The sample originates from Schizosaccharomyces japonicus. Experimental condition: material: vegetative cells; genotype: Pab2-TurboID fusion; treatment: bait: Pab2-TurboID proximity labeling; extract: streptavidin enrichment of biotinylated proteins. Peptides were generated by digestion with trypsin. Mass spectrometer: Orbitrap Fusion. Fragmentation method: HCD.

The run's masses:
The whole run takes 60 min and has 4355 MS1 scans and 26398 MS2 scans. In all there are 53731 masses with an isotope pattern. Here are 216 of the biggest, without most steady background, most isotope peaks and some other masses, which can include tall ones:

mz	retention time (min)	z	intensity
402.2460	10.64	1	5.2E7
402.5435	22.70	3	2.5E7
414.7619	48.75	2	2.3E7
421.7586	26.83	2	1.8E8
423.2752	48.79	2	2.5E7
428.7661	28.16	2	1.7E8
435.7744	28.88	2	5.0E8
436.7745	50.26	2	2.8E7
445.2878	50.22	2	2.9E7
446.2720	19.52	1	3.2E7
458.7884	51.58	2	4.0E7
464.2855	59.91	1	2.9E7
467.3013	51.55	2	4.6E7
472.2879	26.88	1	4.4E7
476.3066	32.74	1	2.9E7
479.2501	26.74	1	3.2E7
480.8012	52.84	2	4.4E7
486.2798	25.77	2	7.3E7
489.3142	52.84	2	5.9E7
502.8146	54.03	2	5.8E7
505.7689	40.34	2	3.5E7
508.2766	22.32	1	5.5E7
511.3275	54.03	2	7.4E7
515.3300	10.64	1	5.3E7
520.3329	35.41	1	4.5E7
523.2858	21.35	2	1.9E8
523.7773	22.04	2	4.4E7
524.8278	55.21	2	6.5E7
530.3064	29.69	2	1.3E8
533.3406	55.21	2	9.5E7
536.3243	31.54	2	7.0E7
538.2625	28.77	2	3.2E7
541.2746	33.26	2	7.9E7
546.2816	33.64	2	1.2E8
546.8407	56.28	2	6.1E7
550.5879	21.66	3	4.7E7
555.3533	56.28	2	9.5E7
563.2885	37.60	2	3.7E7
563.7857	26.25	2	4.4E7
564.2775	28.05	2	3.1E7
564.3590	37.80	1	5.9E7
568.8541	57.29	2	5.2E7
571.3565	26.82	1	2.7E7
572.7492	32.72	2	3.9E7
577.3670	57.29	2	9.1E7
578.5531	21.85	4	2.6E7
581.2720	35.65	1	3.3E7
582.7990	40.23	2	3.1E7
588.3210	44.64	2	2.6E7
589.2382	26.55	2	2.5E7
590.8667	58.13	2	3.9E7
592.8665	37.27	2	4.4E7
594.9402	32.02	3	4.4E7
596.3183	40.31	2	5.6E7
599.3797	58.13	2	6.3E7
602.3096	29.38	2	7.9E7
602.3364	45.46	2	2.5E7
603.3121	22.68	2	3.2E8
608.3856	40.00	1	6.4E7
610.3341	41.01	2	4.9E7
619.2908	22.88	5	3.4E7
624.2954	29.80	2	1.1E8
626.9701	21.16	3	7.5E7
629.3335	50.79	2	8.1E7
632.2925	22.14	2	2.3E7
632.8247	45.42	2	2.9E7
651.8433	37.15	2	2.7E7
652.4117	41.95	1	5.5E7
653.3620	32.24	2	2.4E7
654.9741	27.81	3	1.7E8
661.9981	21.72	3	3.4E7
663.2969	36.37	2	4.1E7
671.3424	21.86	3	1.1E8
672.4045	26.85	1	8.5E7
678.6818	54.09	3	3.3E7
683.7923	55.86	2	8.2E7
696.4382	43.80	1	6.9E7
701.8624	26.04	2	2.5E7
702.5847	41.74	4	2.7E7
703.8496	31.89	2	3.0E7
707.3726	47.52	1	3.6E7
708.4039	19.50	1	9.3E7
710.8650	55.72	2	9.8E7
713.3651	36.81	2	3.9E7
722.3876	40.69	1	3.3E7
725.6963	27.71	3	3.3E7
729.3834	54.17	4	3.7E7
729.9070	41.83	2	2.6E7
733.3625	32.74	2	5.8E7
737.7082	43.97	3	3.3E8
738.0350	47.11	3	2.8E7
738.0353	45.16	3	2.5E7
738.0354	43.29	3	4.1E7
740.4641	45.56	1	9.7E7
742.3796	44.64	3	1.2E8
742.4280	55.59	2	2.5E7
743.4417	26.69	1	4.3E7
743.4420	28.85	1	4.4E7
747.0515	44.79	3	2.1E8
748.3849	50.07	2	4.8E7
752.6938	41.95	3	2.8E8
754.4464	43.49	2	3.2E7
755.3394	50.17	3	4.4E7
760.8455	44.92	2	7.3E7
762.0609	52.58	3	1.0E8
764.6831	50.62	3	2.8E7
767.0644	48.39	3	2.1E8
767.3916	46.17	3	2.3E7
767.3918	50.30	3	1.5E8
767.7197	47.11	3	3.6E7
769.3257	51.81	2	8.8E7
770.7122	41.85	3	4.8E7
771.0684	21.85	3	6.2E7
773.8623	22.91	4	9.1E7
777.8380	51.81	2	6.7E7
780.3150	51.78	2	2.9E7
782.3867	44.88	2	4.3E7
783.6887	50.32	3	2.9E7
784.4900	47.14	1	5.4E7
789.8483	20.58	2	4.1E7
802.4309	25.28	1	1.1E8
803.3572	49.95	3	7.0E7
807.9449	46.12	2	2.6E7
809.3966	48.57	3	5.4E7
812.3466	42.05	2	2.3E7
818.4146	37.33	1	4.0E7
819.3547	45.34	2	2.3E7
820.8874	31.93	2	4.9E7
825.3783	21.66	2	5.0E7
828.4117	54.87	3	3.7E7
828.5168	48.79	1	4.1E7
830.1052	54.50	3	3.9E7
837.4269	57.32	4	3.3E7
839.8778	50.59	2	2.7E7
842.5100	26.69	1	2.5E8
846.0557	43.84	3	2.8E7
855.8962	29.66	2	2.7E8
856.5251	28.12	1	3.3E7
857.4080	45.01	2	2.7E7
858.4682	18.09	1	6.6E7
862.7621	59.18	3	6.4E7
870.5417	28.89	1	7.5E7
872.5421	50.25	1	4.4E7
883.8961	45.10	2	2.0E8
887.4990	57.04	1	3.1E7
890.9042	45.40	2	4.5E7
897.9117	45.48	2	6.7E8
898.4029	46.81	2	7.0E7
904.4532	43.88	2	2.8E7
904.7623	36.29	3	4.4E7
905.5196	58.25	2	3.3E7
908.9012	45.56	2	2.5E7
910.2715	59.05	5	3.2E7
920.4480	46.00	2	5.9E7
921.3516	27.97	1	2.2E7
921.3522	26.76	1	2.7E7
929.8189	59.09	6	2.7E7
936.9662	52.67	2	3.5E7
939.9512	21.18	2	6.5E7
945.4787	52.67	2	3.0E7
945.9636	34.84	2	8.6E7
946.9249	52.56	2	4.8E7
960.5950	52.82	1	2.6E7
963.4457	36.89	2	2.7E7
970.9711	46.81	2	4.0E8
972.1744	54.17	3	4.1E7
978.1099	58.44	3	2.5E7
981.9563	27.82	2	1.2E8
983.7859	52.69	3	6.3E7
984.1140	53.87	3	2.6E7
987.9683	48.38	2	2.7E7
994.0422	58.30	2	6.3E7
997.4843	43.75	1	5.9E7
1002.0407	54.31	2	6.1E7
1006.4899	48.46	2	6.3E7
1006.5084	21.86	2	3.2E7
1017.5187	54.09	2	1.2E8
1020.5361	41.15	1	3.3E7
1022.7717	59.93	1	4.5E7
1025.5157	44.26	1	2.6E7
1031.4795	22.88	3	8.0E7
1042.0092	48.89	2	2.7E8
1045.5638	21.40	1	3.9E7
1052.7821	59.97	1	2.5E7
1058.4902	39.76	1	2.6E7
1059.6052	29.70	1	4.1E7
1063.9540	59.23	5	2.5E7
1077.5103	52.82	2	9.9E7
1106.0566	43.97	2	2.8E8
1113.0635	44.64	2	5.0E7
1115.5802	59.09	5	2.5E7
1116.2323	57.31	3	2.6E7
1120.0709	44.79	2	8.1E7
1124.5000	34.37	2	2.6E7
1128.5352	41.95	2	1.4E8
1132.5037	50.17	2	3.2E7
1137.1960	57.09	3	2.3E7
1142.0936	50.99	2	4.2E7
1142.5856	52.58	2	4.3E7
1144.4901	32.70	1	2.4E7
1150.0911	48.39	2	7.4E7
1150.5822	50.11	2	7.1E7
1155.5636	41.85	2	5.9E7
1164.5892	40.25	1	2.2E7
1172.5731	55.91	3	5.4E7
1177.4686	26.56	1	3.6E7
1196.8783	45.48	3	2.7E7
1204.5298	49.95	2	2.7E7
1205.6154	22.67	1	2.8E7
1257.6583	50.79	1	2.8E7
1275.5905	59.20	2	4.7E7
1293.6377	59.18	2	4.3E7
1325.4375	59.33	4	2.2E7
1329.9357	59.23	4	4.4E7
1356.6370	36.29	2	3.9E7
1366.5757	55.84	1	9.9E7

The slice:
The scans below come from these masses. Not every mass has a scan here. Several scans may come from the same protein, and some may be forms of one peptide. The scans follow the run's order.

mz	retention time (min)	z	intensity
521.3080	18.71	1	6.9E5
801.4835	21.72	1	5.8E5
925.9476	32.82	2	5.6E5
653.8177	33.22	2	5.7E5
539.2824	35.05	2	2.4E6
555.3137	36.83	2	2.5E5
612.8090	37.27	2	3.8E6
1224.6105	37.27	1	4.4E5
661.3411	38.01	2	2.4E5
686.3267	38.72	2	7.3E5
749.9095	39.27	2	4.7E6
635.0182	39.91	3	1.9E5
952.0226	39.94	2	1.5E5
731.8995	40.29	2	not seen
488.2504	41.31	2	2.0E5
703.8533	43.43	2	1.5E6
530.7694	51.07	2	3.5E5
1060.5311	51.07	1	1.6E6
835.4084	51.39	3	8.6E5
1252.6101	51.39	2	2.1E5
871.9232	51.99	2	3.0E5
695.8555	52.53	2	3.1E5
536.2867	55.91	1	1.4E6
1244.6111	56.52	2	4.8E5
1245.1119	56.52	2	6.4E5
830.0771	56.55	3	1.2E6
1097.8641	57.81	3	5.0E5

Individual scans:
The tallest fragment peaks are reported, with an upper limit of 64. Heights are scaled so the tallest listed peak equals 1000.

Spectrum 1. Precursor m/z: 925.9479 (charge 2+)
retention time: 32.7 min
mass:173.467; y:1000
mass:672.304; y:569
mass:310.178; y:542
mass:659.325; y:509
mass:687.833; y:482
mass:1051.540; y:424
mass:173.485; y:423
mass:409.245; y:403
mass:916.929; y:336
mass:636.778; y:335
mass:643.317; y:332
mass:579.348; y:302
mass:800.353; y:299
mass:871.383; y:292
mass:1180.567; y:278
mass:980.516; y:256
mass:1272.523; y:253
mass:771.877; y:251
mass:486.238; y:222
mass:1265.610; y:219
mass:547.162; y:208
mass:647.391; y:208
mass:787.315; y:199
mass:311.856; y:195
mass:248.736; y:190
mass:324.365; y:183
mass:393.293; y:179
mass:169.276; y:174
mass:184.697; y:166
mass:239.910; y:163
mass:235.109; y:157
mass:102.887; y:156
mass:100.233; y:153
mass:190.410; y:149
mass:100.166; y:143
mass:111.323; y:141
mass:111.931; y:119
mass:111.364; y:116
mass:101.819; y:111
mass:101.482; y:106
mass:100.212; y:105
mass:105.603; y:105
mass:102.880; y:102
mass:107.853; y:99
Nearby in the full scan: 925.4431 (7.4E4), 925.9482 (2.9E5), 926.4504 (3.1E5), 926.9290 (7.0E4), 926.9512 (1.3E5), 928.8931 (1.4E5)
Best hit: SFIEGHEASQADAVVYK
Chance of being right: 0.99
Next best: -
Source protein: Translation elongation factor EF-1 beta subunit (tef5, B6K2M6)
Assigned peaks:
y2	310.178
y3	409.245
y5	579.348
y9	980.516
y10	1051.540
y11	1180.567
y12^2	659.325
y13^2	687.833
b2	235.109
b7	800.353
b8	871.383
b12^2	636.778
b13^2	672.304
parent-18^2	916.929

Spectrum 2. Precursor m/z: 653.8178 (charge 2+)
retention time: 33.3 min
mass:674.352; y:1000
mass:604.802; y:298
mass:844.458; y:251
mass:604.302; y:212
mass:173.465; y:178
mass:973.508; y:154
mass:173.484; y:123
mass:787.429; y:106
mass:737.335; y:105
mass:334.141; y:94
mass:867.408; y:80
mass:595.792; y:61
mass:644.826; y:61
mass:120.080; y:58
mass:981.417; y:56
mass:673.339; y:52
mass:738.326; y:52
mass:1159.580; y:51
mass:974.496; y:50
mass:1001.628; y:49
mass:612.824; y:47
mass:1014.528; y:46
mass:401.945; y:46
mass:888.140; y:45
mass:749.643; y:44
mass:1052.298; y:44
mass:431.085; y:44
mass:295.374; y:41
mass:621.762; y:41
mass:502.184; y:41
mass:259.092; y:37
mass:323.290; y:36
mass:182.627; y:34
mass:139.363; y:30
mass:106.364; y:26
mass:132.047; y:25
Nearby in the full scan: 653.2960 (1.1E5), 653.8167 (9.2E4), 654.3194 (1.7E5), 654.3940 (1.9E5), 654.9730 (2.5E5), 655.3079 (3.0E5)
Best hit: FGEEGLPTDSVR
Chance of being right: 0.90
Next best: -
Source protein: Glutamate synthase [NADH] (glt1, B6K5S8)
Assigned peaks:
y6	674.352
y7	787.429
y8	844.458
y9	973.508
y11	1159.580
b3	334.141
b5-18	502.184
parent-18^2	644.826
EE internal	259.092
immonium F	120.080

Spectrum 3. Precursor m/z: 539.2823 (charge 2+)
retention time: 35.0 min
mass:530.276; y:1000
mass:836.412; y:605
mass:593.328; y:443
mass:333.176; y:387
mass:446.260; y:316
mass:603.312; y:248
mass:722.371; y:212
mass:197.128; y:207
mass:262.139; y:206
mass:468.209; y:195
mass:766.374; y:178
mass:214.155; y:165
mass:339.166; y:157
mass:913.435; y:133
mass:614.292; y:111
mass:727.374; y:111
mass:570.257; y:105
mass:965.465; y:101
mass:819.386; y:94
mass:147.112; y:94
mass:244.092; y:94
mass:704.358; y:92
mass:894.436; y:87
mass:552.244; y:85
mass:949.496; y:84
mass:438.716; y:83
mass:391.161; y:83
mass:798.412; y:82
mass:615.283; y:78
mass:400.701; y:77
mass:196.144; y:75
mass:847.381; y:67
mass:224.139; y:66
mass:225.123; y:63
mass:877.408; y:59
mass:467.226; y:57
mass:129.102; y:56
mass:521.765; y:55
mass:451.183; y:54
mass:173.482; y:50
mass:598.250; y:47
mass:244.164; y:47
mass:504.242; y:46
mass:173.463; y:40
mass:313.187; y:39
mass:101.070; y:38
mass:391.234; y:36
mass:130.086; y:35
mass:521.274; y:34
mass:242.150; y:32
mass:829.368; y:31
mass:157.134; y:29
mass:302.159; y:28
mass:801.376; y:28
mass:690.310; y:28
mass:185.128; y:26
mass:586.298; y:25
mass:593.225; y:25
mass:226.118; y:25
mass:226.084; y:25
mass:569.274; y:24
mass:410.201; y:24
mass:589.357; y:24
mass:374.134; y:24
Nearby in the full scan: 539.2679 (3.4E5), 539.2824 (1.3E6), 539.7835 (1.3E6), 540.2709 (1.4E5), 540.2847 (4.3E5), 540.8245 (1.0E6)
Best hit: QLNEFLADK
Chance of being right: 0.99
Next best: -
Source protein: Translation elongation factor EF-1 beta subunit (tef5, B6K2M6)
Assigned peaks:
y1	147.112
y2	262.139
y3	333.176
y4	446.260
y5	593.328
y6	722.371
y7	836.412
y8	949.496
b2	242.150
y1-18	129.102
y1-17	130.086
y6-18	704.358
y7-17	819.386
y7-17^2	410.201
b2-18	224.139
b2-17	225.123
b3-17	339.166
b4-18	467.226
b4-17	468.209
b5-18	614.292
b6-18	727.374
b7-18	798.412
b8-18	913.435
a1	101.070
a2	214.155
parent-18^2	530.276
LA-28 internal	157.134
LA internal	185.128
NE-18 internal	226.084
NE internal	244.092
NEF internal	391.161
LNEF internal	504.242

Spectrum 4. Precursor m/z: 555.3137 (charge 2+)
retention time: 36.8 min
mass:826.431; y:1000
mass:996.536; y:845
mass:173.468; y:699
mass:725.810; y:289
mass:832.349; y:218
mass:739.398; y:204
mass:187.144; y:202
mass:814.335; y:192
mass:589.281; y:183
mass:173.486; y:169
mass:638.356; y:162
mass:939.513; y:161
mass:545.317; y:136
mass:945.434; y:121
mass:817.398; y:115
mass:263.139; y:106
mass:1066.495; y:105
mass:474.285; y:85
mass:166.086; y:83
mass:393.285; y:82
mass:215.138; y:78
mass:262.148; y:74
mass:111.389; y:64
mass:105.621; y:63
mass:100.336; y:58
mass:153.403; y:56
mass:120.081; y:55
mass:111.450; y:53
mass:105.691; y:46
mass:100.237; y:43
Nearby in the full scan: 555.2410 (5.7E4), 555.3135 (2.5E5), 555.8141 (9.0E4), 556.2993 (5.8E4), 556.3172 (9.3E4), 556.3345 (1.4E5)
Best hit: IGISTLQSYK
Chance of being right: 0.99
Next best: -
Source protein: Glutamate synthase [NADH] (glt1, B6K5S8)
Assigned peaks:
y5	638.356
y6	739.398
y7	826.431
y8	939.513
y9	996.536
TL-28 internal	187.144
TL internal	215.138

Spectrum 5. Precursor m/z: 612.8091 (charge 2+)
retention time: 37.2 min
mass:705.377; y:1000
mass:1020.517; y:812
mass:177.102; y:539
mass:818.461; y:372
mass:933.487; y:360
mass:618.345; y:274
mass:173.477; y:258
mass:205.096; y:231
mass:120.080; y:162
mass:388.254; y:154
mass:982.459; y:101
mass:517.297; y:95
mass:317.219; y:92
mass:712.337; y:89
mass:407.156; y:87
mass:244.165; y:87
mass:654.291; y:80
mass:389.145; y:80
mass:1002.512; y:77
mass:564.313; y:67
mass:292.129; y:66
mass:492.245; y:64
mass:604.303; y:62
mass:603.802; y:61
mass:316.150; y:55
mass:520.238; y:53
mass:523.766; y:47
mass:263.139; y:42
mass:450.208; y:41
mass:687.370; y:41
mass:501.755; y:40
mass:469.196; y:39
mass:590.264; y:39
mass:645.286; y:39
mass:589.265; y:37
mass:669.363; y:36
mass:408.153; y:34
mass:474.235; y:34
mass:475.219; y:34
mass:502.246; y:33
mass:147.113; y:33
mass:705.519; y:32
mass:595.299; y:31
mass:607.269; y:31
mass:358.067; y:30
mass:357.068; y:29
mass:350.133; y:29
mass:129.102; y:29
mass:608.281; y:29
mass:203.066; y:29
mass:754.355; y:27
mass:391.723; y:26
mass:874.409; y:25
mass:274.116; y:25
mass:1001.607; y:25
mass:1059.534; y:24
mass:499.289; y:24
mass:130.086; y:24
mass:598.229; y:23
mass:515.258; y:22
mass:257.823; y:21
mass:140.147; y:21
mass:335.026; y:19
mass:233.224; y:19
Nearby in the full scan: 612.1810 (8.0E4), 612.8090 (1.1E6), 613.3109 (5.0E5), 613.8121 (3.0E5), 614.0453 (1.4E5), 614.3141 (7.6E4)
Best hit: GFSDLSTEAGLK
Chance of being right: 0.99
Next best: -
Source protein: Translation elongation factor EF-1 beta subunit (tef5, B6K2M6)
Assigned peaks:
y1	147.113
y3	317.219
y4	388.254
y5	517.297
y6	618.345
y7	705.377
y8	818.461
y9	933.487
y10	1020.517
b2	205.096
b3	292.129
b4	407.156
b5	520.238
b6	607.269
y1-18	129.102
y1-17	130.086
y5-18	499.289
y7-18	687.370
y10-18	1002.512
y10-18^2	501.755
y10-17^2	502.246
b3-18	274.116
b4-18	389.145
b6-18	589.265
a2	177.102
a5	492.245
parent-18^2	603.802
SD internal	203.066
SDL internal	316.150
FSD internal	350.133
immonium F	120.080
parent-18^2 M+1	604.303

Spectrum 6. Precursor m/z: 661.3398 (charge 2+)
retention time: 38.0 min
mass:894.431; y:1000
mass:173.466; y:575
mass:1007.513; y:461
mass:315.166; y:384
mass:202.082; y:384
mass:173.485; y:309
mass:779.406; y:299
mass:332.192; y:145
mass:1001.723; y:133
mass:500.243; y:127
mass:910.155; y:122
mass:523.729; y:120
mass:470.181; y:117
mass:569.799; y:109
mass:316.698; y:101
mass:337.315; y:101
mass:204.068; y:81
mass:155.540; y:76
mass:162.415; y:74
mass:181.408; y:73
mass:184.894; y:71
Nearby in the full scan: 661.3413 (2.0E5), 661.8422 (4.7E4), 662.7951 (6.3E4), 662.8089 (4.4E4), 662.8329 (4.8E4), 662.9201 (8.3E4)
Best hit: SNLLDGNYINAK
Chance of being right: 0.90
Next best: -
Source protein: Glutamate synthase [NADH] (glt1, B6K5S8)
Assigned peaks:
y3	332.192
y7	779.406
y8	894.431
y9	1007.513
b2	202.082
b3	315.166

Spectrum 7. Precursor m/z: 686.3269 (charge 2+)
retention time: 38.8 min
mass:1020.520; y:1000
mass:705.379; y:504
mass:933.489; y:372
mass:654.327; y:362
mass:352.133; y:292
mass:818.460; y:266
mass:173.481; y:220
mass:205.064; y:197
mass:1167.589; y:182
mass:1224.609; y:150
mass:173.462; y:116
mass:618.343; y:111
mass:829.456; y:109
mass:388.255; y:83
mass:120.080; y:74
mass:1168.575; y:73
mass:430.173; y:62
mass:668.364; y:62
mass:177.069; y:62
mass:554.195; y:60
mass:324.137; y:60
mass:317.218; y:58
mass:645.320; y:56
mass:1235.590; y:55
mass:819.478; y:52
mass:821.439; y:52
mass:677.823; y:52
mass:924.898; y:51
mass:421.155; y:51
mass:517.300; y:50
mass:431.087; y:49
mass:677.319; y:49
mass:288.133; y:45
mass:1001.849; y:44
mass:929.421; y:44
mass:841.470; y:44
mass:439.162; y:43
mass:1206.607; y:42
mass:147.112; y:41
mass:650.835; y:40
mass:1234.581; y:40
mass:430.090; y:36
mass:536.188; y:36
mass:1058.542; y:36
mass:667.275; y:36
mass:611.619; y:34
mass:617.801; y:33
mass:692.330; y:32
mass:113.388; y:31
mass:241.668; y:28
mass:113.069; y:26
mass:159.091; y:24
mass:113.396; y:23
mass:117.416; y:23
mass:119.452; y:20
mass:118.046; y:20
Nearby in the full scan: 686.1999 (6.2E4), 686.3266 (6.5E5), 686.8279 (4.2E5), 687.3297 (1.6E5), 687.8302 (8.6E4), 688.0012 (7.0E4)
Against scan 5, the neutral mass is about 147.04 Da heavier. Shared peaks include that scan's y3, y4, y5, y6, y7, y8, y9 and y10. Moved by the same mass: that scan's b2 to 352.133 (b3 here), b3 to 439.162 (b4 here), b4 to 554.195 (b5 here), b5 to 667.275 (b6 here).
Best hit: M[+15.9949]GFSDLSTEAGLK
Chance of being right: 0.99
Next best: -
Source protein: Translation elongation factor EF-1 beta subunit (tef5, B6K2M6)
Assigned peaks:
y1	147.112
y3	317.218
y4	388.255
y5	517.300
y6	618.343
y7	705.379
y8	818.460
y9	933.489
y10	1020.520
y11	1167.589
y12	1224.609
b2	205.064
b3	352.133
b4	439.162
b5	554.195
b6	667.275
y12-18	1206.607
b3-64	288.133
b4-18	421.155
a2	177.069
a3	324.137
parent-64^2	654.327
parent-18^2	677.319
immonium F	120.080
parent-18^2 M+1	677.823

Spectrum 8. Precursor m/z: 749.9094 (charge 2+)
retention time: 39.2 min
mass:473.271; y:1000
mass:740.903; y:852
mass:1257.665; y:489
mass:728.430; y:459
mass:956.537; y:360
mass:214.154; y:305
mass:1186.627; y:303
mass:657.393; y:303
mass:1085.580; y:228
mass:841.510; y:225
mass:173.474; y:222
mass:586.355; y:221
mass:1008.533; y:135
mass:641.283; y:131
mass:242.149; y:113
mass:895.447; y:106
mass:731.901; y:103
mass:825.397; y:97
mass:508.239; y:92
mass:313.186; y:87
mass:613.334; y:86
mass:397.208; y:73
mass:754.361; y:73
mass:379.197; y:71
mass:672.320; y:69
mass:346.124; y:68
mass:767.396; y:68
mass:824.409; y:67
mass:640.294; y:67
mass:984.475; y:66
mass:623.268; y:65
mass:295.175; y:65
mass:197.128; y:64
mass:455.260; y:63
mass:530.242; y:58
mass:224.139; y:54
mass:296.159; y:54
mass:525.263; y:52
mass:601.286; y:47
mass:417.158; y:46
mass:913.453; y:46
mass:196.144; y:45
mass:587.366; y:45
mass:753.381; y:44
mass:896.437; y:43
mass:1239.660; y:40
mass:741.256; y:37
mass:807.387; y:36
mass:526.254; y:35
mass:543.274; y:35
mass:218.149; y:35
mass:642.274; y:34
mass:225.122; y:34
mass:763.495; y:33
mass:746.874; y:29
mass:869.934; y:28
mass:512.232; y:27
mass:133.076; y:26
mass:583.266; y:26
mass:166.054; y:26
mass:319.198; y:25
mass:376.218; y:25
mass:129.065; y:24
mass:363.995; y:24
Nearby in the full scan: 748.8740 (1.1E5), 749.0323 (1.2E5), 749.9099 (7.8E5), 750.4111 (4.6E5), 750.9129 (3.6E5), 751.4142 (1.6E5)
Best hit: QIATEDLAALPGTAK
Chance of being right: 0.99
Next best: -
Source protein: Translation elongation factor EF-1 beta subunit (tef5, B6K2M6)
Assigned peaks:
y2	218.149
y3	319.198
y4	376.218
y5	473.271
y6	586.355
y7	657.393
y8	728.430
y9	841.510
y10	956.537
y11	1085.580
y12	1186.627
y13	1257.665
b2	242.149
b3	313.186
b5	543.274
b9	913.453
y5-18	455.260
y13-18	1239.660
b2-18	224.139
b2-17	225.122
b3-18	295.175
b3-17	296.159
b4-17	397.208
b5-18	525.263
b5-17	526.254
b6-18	640.294
b6-17	641.283
b7-18	753.381
b7-17	754.361
b8-18	824.409
b8-17	825.397
b9-18	895.447
b9-17	896.437
b10-18	1008.533
a2	214.154
parent-18^2	740.903
TED internal	346.124
ATED internal	417.158

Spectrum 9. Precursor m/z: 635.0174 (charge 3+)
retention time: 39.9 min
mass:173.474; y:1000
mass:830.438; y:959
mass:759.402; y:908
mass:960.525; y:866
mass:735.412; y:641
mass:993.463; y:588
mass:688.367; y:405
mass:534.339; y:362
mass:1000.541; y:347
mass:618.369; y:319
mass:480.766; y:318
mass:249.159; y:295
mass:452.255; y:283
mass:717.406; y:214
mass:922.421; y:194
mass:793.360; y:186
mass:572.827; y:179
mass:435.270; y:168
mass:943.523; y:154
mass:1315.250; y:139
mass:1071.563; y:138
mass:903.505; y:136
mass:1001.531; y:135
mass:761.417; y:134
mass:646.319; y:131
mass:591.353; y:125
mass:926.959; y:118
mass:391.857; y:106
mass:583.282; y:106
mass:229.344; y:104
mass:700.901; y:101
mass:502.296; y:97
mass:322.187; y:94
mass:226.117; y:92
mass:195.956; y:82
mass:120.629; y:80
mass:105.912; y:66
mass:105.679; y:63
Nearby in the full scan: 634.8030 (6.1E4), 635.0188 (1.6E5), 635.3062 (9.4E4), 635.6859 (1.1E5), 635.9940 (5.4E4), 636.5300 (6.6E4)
Best hit: HIAIVGSGPAGLAAADQLNK
Chance of being right: 0.99
Next best: -
Source protein: Glutamate synthase [NADH] (glt1, B6K5S8)
Assigned peaks:
y4	502.296
y6	688.367
y7	759.402
y8	830.438
y9	943.523
y10	1000.541
b3	322.187
b4	435.270
b5	534.339
b6	591.353
b8	735.412
b10	903.505
b10^2	452.255
b11	960.525
b11^2	480.766
b13^2	572.827
b8-18	717.406
GPA internal	226.117

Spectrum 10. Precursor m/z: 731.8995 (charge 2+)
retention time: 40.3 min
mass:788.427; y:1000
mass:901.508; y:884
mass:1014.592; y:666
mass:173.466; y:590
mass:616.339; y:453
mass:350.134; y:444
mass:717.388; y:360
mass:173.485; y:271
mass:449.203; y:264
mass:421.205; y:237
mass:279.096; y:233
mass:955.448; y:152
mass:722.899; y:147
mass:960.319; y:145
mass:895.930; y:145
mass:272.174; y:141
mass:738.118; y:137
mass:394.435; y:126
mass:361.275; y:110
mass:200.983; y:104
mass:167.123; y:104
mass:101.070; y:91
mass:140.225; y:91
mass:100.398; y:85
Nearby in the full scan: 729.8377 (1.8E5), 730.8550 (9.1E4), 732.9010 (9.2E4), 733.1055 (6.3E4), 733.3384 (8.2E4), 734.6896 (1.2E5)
Best hit: YDAVILATGSTVPR
Chance of being right: 0.99
Next best: -
Source protein: Glutamate synthase [NADH] (glt1, B6K5S8)
Assigned peaks:
y2	272.174
y6	616.339
y7	717.388
y8	788.427
y9	901.508
y10	1014.592
b2	279.096
b3	350.134
b4	449.203
a4	421.205
parent-18^2	722.899

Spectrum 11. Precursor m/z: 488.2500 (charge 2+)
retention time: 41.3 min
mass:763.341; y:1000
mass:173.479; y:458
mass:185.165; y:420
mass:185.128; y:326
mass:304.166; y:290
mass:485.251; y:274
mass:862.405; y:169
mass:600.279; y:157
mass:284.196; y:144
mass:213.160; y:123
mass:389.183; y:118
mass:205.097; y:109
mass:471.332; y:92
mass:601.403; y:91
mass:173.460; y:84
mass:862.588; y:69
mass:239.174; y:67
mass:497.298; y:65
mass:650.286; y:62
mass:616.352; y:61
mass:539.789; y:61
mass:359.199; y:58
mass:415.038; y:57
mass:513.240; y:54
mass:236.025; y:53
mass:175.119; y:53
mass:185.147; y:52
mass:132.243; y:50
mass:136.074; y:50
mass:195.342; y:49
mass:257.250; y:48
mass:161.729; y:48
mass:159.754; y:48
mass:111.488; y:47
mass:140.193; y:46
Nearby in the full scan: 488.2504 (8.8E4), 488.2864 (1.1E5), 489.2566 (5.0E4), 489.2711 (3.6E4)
Best hit: LVYDYFR
Chance of being right: 0.99
Next best: -
Source protein: Glutamate synthase [NADH] (glt1, B6K5S8)
Assigned peaks:
y1	175.119
y3	485.251
y4	600.279
y5	763.341
y6	862.405
b2	213.160
a2	185.165
immonium Y	136.074

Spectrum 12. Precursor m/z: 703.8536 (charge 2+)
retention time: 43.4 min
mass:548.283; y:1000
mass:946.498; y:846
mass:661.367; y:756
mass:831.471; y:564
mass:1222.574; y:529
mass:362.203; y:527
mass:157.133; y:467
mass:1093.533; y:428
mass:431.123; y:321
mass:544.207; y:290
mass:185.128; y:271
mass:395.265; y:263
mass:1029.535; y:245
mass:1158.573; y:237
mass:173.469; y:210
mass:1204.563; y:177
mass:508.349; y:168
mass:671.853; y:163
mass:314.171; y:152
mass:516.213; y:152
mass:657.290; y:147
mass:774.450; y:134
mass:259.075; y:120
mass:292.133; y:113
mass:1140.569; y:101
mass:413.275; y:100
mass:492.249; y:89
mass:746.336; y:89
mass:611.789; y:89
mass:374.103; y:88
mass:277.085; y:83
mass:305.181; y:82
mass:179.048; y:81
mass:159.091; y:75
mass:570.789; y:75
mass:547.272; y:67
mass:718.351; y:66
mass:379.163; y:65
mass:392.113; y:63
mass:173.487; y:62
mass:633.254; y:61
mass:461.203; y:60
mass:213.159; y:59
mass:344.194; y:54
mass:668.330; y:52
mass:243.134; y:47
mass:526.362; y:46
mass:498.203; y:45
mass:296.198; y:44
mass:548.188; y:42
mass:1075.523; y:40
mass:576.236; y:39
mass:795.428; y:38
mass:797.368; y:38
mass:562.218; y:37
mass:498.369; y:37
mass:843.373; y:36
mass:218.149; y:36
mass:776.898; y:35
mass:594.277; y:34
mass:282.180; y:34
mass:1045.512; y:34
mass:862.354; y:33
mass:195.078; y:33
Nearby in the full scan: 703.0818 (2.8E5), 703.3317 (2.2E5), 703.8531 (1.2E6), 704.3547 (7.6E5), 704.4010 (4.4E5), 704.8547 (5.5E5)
Best hit: AIEM[+15.9949]DGLLWGSAK
Chance of being right: 0.99
Next best: -
Source protein: Translation elongation factor EF-1 beta subunit (tef5, B6K2M6)
Assigned peaks:
y2	218.149
y3	305.181
y4	362.203
y5	548.283
y6	661.367
y7	774.450
y8	831.471
y9	946.498
y10	1093.533
y10^2	547.272
y11	1222.574
y11^2	611.789
y12^2	668.330
b2	185.128
b3	314.171
b4	461.203
b5	576.236
b6	633.254
b7	746.336
y4-18	344.194
y10-64	1029.535
y10-18	1075.523
y11-64	1158.573
y11-18	1204.563
b8-64	795.428
a2	157.133
parent-64^2	671.853
IE internal	243.134
EM[+15.9949]-18 internal	259.075
EM[+15.9949] internal	277.085
EM[+15.9949]D-18 internal	374.103
EM[+15.9949]D internal	392.113
immonium W	159.091

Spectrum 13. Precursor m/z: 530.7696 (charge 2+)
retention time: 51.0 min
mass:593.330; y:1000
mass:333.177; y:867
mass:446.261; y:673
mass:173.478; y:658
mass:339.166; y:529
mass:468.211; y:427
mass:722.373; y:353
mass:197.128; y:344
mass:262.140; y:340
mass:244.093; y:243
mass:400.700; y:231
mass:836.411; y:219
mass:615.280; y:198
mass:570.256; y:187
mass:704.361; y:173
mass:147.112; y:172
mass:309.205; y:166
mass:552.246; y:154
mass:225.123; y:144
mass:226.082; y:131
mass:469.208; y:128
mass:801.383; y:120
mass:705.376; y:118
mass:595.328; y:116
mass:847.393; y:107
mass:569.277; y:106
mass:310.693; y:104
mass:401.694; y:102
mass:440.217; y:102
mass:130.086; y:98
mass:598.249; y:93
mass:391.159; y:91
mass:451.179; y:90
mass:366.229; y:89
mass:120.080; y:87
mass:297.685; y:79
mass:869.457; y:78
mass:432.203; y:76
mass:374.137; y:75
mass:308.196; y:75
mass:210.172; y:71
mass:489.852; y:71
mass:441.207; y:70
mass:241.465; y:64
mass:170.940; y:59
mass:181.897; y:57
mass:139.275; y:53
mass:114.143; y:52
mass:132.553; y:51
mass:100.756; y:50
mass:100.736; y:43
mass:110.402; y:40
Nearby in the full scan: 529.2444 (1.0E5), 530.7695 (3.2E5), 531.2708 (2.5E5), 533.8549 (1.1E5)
Relative to scan 3, the neutral mass is about 17.03 Da lighter. The peaks in common include scan 3's y1, y2, y3, y4, y5, y6 and y7. Moved by the same mass: that scan's b2 to 225.123.
Best hit: [-17.0265]-QLNEFLADK
Chance of being right: 0.99
Next best: -
Source protein: Translation elongation factor EF-1 beta subunit (tef5, B6K2M6)
Assigned peaks:
y1	147.112
y2	262.140
y3	333.177
y4	446.261
y5	593.330
y6	722.373
y7	836.411
b2	225.123
b3	339.166
b4	468.211
b5	615.280
y1-17	130.086
y6-18	704.361
b4-17	451.179
b5-17	598.249
a2	197.128
a4	440.217
NE-18 internal	226.082
NE internal	244.093
NEF internal	391.159
immonium F	120.080

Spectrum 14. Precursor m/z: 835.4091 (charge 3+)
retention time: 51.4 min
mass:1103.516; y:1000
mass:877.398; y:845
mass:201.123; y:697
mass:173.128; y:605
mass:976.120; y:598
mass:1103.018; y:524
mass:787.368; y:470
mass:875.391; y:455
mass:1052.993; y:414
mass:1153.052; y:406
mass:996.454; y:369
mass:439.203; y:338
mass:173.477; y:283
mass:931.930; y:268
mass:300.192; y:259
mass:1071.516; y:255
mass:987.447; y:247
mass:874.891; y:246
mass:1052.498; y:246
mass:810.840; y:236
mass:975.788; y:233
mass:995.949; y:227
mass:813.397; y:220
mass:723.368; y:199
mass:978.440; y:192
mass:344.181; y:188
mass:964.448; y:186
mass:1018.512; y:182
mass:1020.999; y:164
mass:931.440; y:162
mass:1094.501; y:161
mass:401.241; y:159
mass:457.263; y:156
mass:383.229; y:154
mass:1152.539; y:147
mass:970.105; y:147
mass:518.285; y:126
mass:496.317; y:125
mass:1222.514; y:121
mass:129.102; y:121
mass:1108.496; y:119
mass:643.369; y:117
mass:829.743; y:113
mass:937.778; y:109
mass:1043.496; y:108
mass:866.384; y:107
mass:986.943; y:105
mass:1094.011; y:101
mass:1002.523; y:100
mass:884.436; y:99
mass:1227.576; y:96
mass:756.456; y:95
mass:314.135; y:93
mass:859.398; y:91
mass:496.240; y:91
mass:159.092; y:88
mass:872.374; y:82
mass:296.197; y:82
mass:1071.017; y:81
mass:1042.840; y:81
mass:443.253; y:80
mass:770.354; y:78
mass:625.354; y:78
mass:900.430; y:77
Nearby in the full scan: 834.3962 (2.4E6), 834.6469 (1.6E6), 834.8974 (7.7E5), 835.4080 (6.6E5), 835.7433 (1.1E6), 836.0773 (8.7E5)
Best hit: SLVTLEIKPWDDETPM[+15.9949]DELEK
Chance of being right: 0.99
Next best: -
Source protein: Translation elongation factor EF-1 beta subunit (tef5, B6K2M6)
Assigned peaks:
y4	518.285
y7	877.398
y7^2	439.203
y8	978.440
y10	1222.514
y13^2	810.840
y14^2	874.891
y15^2	931.440
y16^2	995.949
y17^2	1052.498
y18^2	1103.018
y19^2	1152.539
b2	201.123
b3	300.192
b4	401.241
b6	643.369
b7	756.456
y1-18	129.102
y7-64	813.397
y7-18	859.398
y14-17^2	866.384
y16-18^2	986.943
y16-17^2	987.447
y17-18^2	1043.496
y18-64^2	1071.017
y18-18^2	1094.011
y18-17^2	1094.501
b4-18	383.229
b5-18	496.317
b6-18	625.354
a2	173.128
parent-17^3	829.743
TLE internal	344.181
VTLE internal	443.253
TLEI internal	457.263
immonium W	159.092
y14^2 M+1	875.391
y16^2 M+1	996.454
y17^2 M+1	1052.993
y18^2 M+1	1103.516

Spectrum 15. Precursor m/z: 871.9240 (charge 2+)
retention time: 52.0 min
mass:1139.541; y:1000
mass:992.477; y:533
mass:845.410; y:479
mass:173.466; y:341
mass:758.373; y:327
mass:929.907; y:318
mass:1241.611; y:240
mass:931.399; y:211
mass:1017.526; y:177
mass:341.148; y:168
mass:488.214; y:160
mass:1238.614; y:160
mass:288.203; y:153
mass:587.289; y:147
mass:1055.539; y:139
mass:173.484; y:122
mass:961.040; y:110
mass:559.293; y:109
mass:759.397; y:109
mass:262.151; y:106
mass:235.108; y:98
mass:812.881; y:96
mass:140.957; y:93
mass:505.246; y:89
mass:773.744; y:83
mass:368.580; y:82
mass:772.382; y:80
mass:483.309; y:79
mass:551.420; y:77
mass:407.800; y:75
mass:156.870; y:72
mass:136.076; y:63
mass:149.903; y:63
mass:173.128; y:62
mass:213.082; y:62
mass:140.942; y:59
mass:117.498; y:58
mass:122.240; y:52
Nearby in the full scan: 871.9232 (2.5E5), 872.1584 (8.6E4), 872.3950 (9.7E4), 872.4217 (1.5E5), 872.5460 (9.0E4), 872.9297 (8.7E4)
Best hit: YAVGNVFFSPEEDIR
Chance of being right: 0.99
Next best: -
Source protein: Glutamate synthase [NADH] (glt1, B6K5S8)
Assigned peaks:
y2	288.203
y6	758.373
y7	845.410
y8	992.477
y9	1139.541
y10	1238.614
b2	235.108
b5	505.246
b5-17	488.214
b6-17	587.289
immonium Y	136.076

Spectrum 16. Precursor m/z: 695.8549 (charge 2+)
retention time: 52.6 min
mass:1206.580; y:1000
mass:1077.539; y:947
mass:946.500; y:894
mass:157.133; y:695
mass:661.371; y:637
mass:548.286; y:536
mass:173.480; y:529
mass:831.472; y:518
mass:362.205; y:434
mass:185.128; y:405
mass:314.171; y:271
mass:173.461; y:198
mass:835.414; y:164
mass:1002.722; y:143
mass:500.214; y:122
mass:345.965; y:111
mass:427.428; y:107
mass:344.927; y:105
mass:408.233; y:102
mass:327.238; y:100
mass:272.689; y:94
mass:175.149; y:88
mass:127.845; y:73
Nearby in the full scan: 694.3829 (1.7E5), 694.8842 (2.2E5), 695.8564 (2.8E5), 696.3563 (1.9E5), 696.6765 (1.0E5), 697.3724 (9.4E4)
Compared with scan 12, the neutral mass is about 16.00 Da lighter. Recurring here: that scan's b2, b3, y4, y5, y6, y8 and y9. Shifted by that mass: scan 12's y10 to 1077.539, y11 to 1206.580.
Best hit: AIEMDGLLWGSAK
Chance of being right: 0.99
Next best: -
Source protein: Translation elongation factor EF-1 beta subunit (tef5, B6K2M6)
Assigned peaks:
y4	362.205
y5	548.286
y6	661.371
y8	831.472
y9	946.500
y10	1077.539
y11	1206.580
b2	185.128
b3	314.171
a2	157.133

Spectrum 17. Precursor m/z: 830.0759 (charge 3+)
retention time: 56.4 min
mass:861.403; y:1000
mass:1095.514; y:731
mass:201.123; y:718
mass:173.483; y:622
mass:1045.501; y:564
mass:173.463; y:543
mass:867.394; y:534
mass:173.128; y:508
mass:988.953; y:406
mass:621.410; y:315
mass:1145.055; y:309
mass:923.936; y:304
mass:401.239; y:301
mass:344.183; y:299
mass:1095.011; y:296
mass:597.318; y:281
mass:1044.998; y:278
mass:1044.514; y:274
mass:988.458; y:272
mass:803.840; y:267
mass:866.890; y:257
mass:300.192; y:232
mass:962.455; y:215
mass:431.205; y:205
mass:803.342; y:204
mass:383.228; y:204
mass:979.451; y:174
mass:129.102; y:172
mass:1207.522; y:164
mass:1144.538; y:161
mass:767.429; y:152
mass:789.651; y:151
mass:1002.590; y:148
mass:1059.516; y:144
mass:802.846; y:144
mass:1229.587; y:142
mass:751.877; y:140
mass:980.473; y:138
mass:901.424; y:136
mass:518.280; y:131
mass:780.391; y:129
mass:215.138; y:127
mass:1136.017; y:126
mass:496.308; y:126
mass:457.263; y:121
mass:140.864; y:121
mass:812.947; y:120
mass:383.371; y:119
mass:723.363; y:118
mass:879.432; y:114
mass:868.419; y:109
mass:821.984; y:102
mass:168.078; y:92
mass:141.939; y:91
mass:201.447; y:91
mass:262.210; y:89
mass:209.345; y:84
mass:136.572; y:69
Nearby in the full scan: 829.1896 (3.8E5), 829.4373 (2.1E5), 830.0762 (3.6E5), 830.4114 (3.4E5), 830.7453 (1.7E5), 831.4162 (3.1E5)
Relative to scan 14, the neutral mass is about 16.00 Da lighter. The peaks in common include scan 14's b2, b3, b4 and y4. Shifted by that mass, divided by the ion's charge: that scan's y7 to 861.403, y7^2 to 431.205, y8 to 962.455, y13^2 to 802.846, y14^2 to 866.890.
Best hit: SLVTLEIKPWDDETPMDELEK
Chance of being right: 0.90
Next best: -
Source protein: Translation elongation factor EF-1 beta subunit (tef5, B6K2M6)
Assigned peaks:
y4	518.280
y7	861.403
y7^2	431.205
y8	962.455
y13^2	802.846
y14^2	866.890
y18^2	1095.011
y19^2	1144.538
b2	201.123
b3	300.192
b4	401.239
y1-18	129.102
y16-17^2	979.451
b4-18	383.228
b5-18	496.308
a2	173.128
TLE internal	344.183
TLEI internal	457.263
y13^2 M+1	803.342
y13^2 M+2	803.840
y18^2 M+1	1095.514

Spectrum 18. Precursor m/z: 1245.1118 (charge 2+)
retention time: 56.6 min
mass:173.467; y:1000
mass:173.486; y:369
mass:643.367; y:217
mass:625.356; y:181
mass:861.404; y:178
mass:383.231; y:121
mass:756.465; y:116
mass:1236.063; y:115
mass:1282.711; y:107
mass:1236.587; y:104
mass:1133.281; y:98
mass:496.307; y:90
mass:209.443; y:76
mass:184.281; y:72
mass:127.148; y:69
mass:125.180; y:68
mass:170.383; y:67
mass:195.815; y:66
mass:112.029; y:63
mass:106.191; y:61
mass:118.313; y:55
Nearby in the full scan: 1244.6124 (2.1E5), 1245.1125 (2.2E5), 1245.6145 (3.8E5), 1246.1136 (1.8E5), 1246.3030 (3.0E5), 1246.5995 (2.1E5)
Best hit: SLVTLEIKPWDDETPMDELEK at M+1
Chance of being right: 0.60
Next best: -
Source protein: Translation elongation factor EF-1 beta subunit (tef5, B6K2M6), if the peptide is right
Assigned peaks:
y7	861.404
b6	643.367
b7	756.465
b11	1282.711
b4-18	383.231
b5-18	496.307
b6-18	625.356

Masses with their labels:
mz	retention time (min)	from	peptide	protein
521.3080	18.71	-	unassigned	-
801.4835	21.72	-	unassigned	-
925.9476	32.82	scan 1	SFIEGHEASQADAVVYK	tef5
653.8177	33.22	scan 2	FGEEGLPTDSVR	glt1
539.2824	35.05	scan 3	QLNEFLADK	tef5
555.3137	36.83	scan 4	IGISTLQSYK	glt1
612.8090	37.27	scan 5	GFSDLSTEAGLK	tef5
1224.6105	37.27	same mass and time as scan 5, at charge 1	GFSDLSTEAGLK	tef5
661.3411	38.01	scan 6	SNLLDGNYINAK	glt1
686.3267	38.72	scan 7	M[+15.9949]GFSDLSTEAGLK	tef5
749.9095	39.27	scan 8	QIATEDLAALPGTAK	tef5
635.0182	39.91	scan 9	HIAIVGSGPAGLAAADQLNK	glt1
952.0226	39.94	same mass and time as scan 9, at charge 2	HIAIVGSGPAGLAAADQLNK	glt1
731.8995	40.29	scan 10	YDAVILATGSTVPR	glt1
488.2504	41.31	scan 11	LVYDYFR	glt1
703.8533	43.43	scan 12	AIEM[+15.9949]DGLLWGSAK	tef5
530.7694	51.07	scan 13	[-17.0265]-QLNEFLADK	tef5
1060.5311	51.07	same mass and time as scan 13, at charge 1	[-17.0265]-QLNEFLADK	tef5
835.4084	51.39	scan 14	SLVTLEIKPWDDETPM[+15.9949]DELEK	tef5
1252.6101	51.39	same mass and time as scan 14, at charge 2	SLVTLEIKPWDDETPM[+15.9949]DELEK	tef5
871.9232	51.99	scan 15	YAVGNVFFSPEEDIR	glt1
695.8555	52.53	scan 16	AIEMDGLLWGSAK	tef5
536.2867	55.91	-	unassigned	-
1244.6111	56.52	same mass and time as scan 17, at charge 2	SLVTLEIKPWDDETPMDELEK	tef5
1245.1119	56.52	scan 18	SLVTLEIKPWDDETPMDELEK at M+1 (uncertain)	tef5, if the peptide is right
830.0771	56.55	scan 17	SLVTLEIKPWDDETPMDELEK	tef5
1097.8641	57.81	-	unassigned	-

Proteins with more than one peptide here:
- Scans 1, 3, 5, 7, 8, 12, 13, 14, 16 and 17: 7 peptides of Translation elongation factor EF-1 beta subunit (tef5, B6K2M6). These scans cover residues 1-39, 59-73, 131-151 and 155-167 of its 216 residues. Scan 18 may belong here too.
- Scans 2, 4, 6, 9, 10, 11 and 15: 7 peptides of Glutamate synthase [NADH] (glt1, B6K5S8). These scans cover residues 136-150, 569-575, 788-797, 1339-1350, 1752-1771, 1838-1851 and 1880-1891 of its 2107 residues.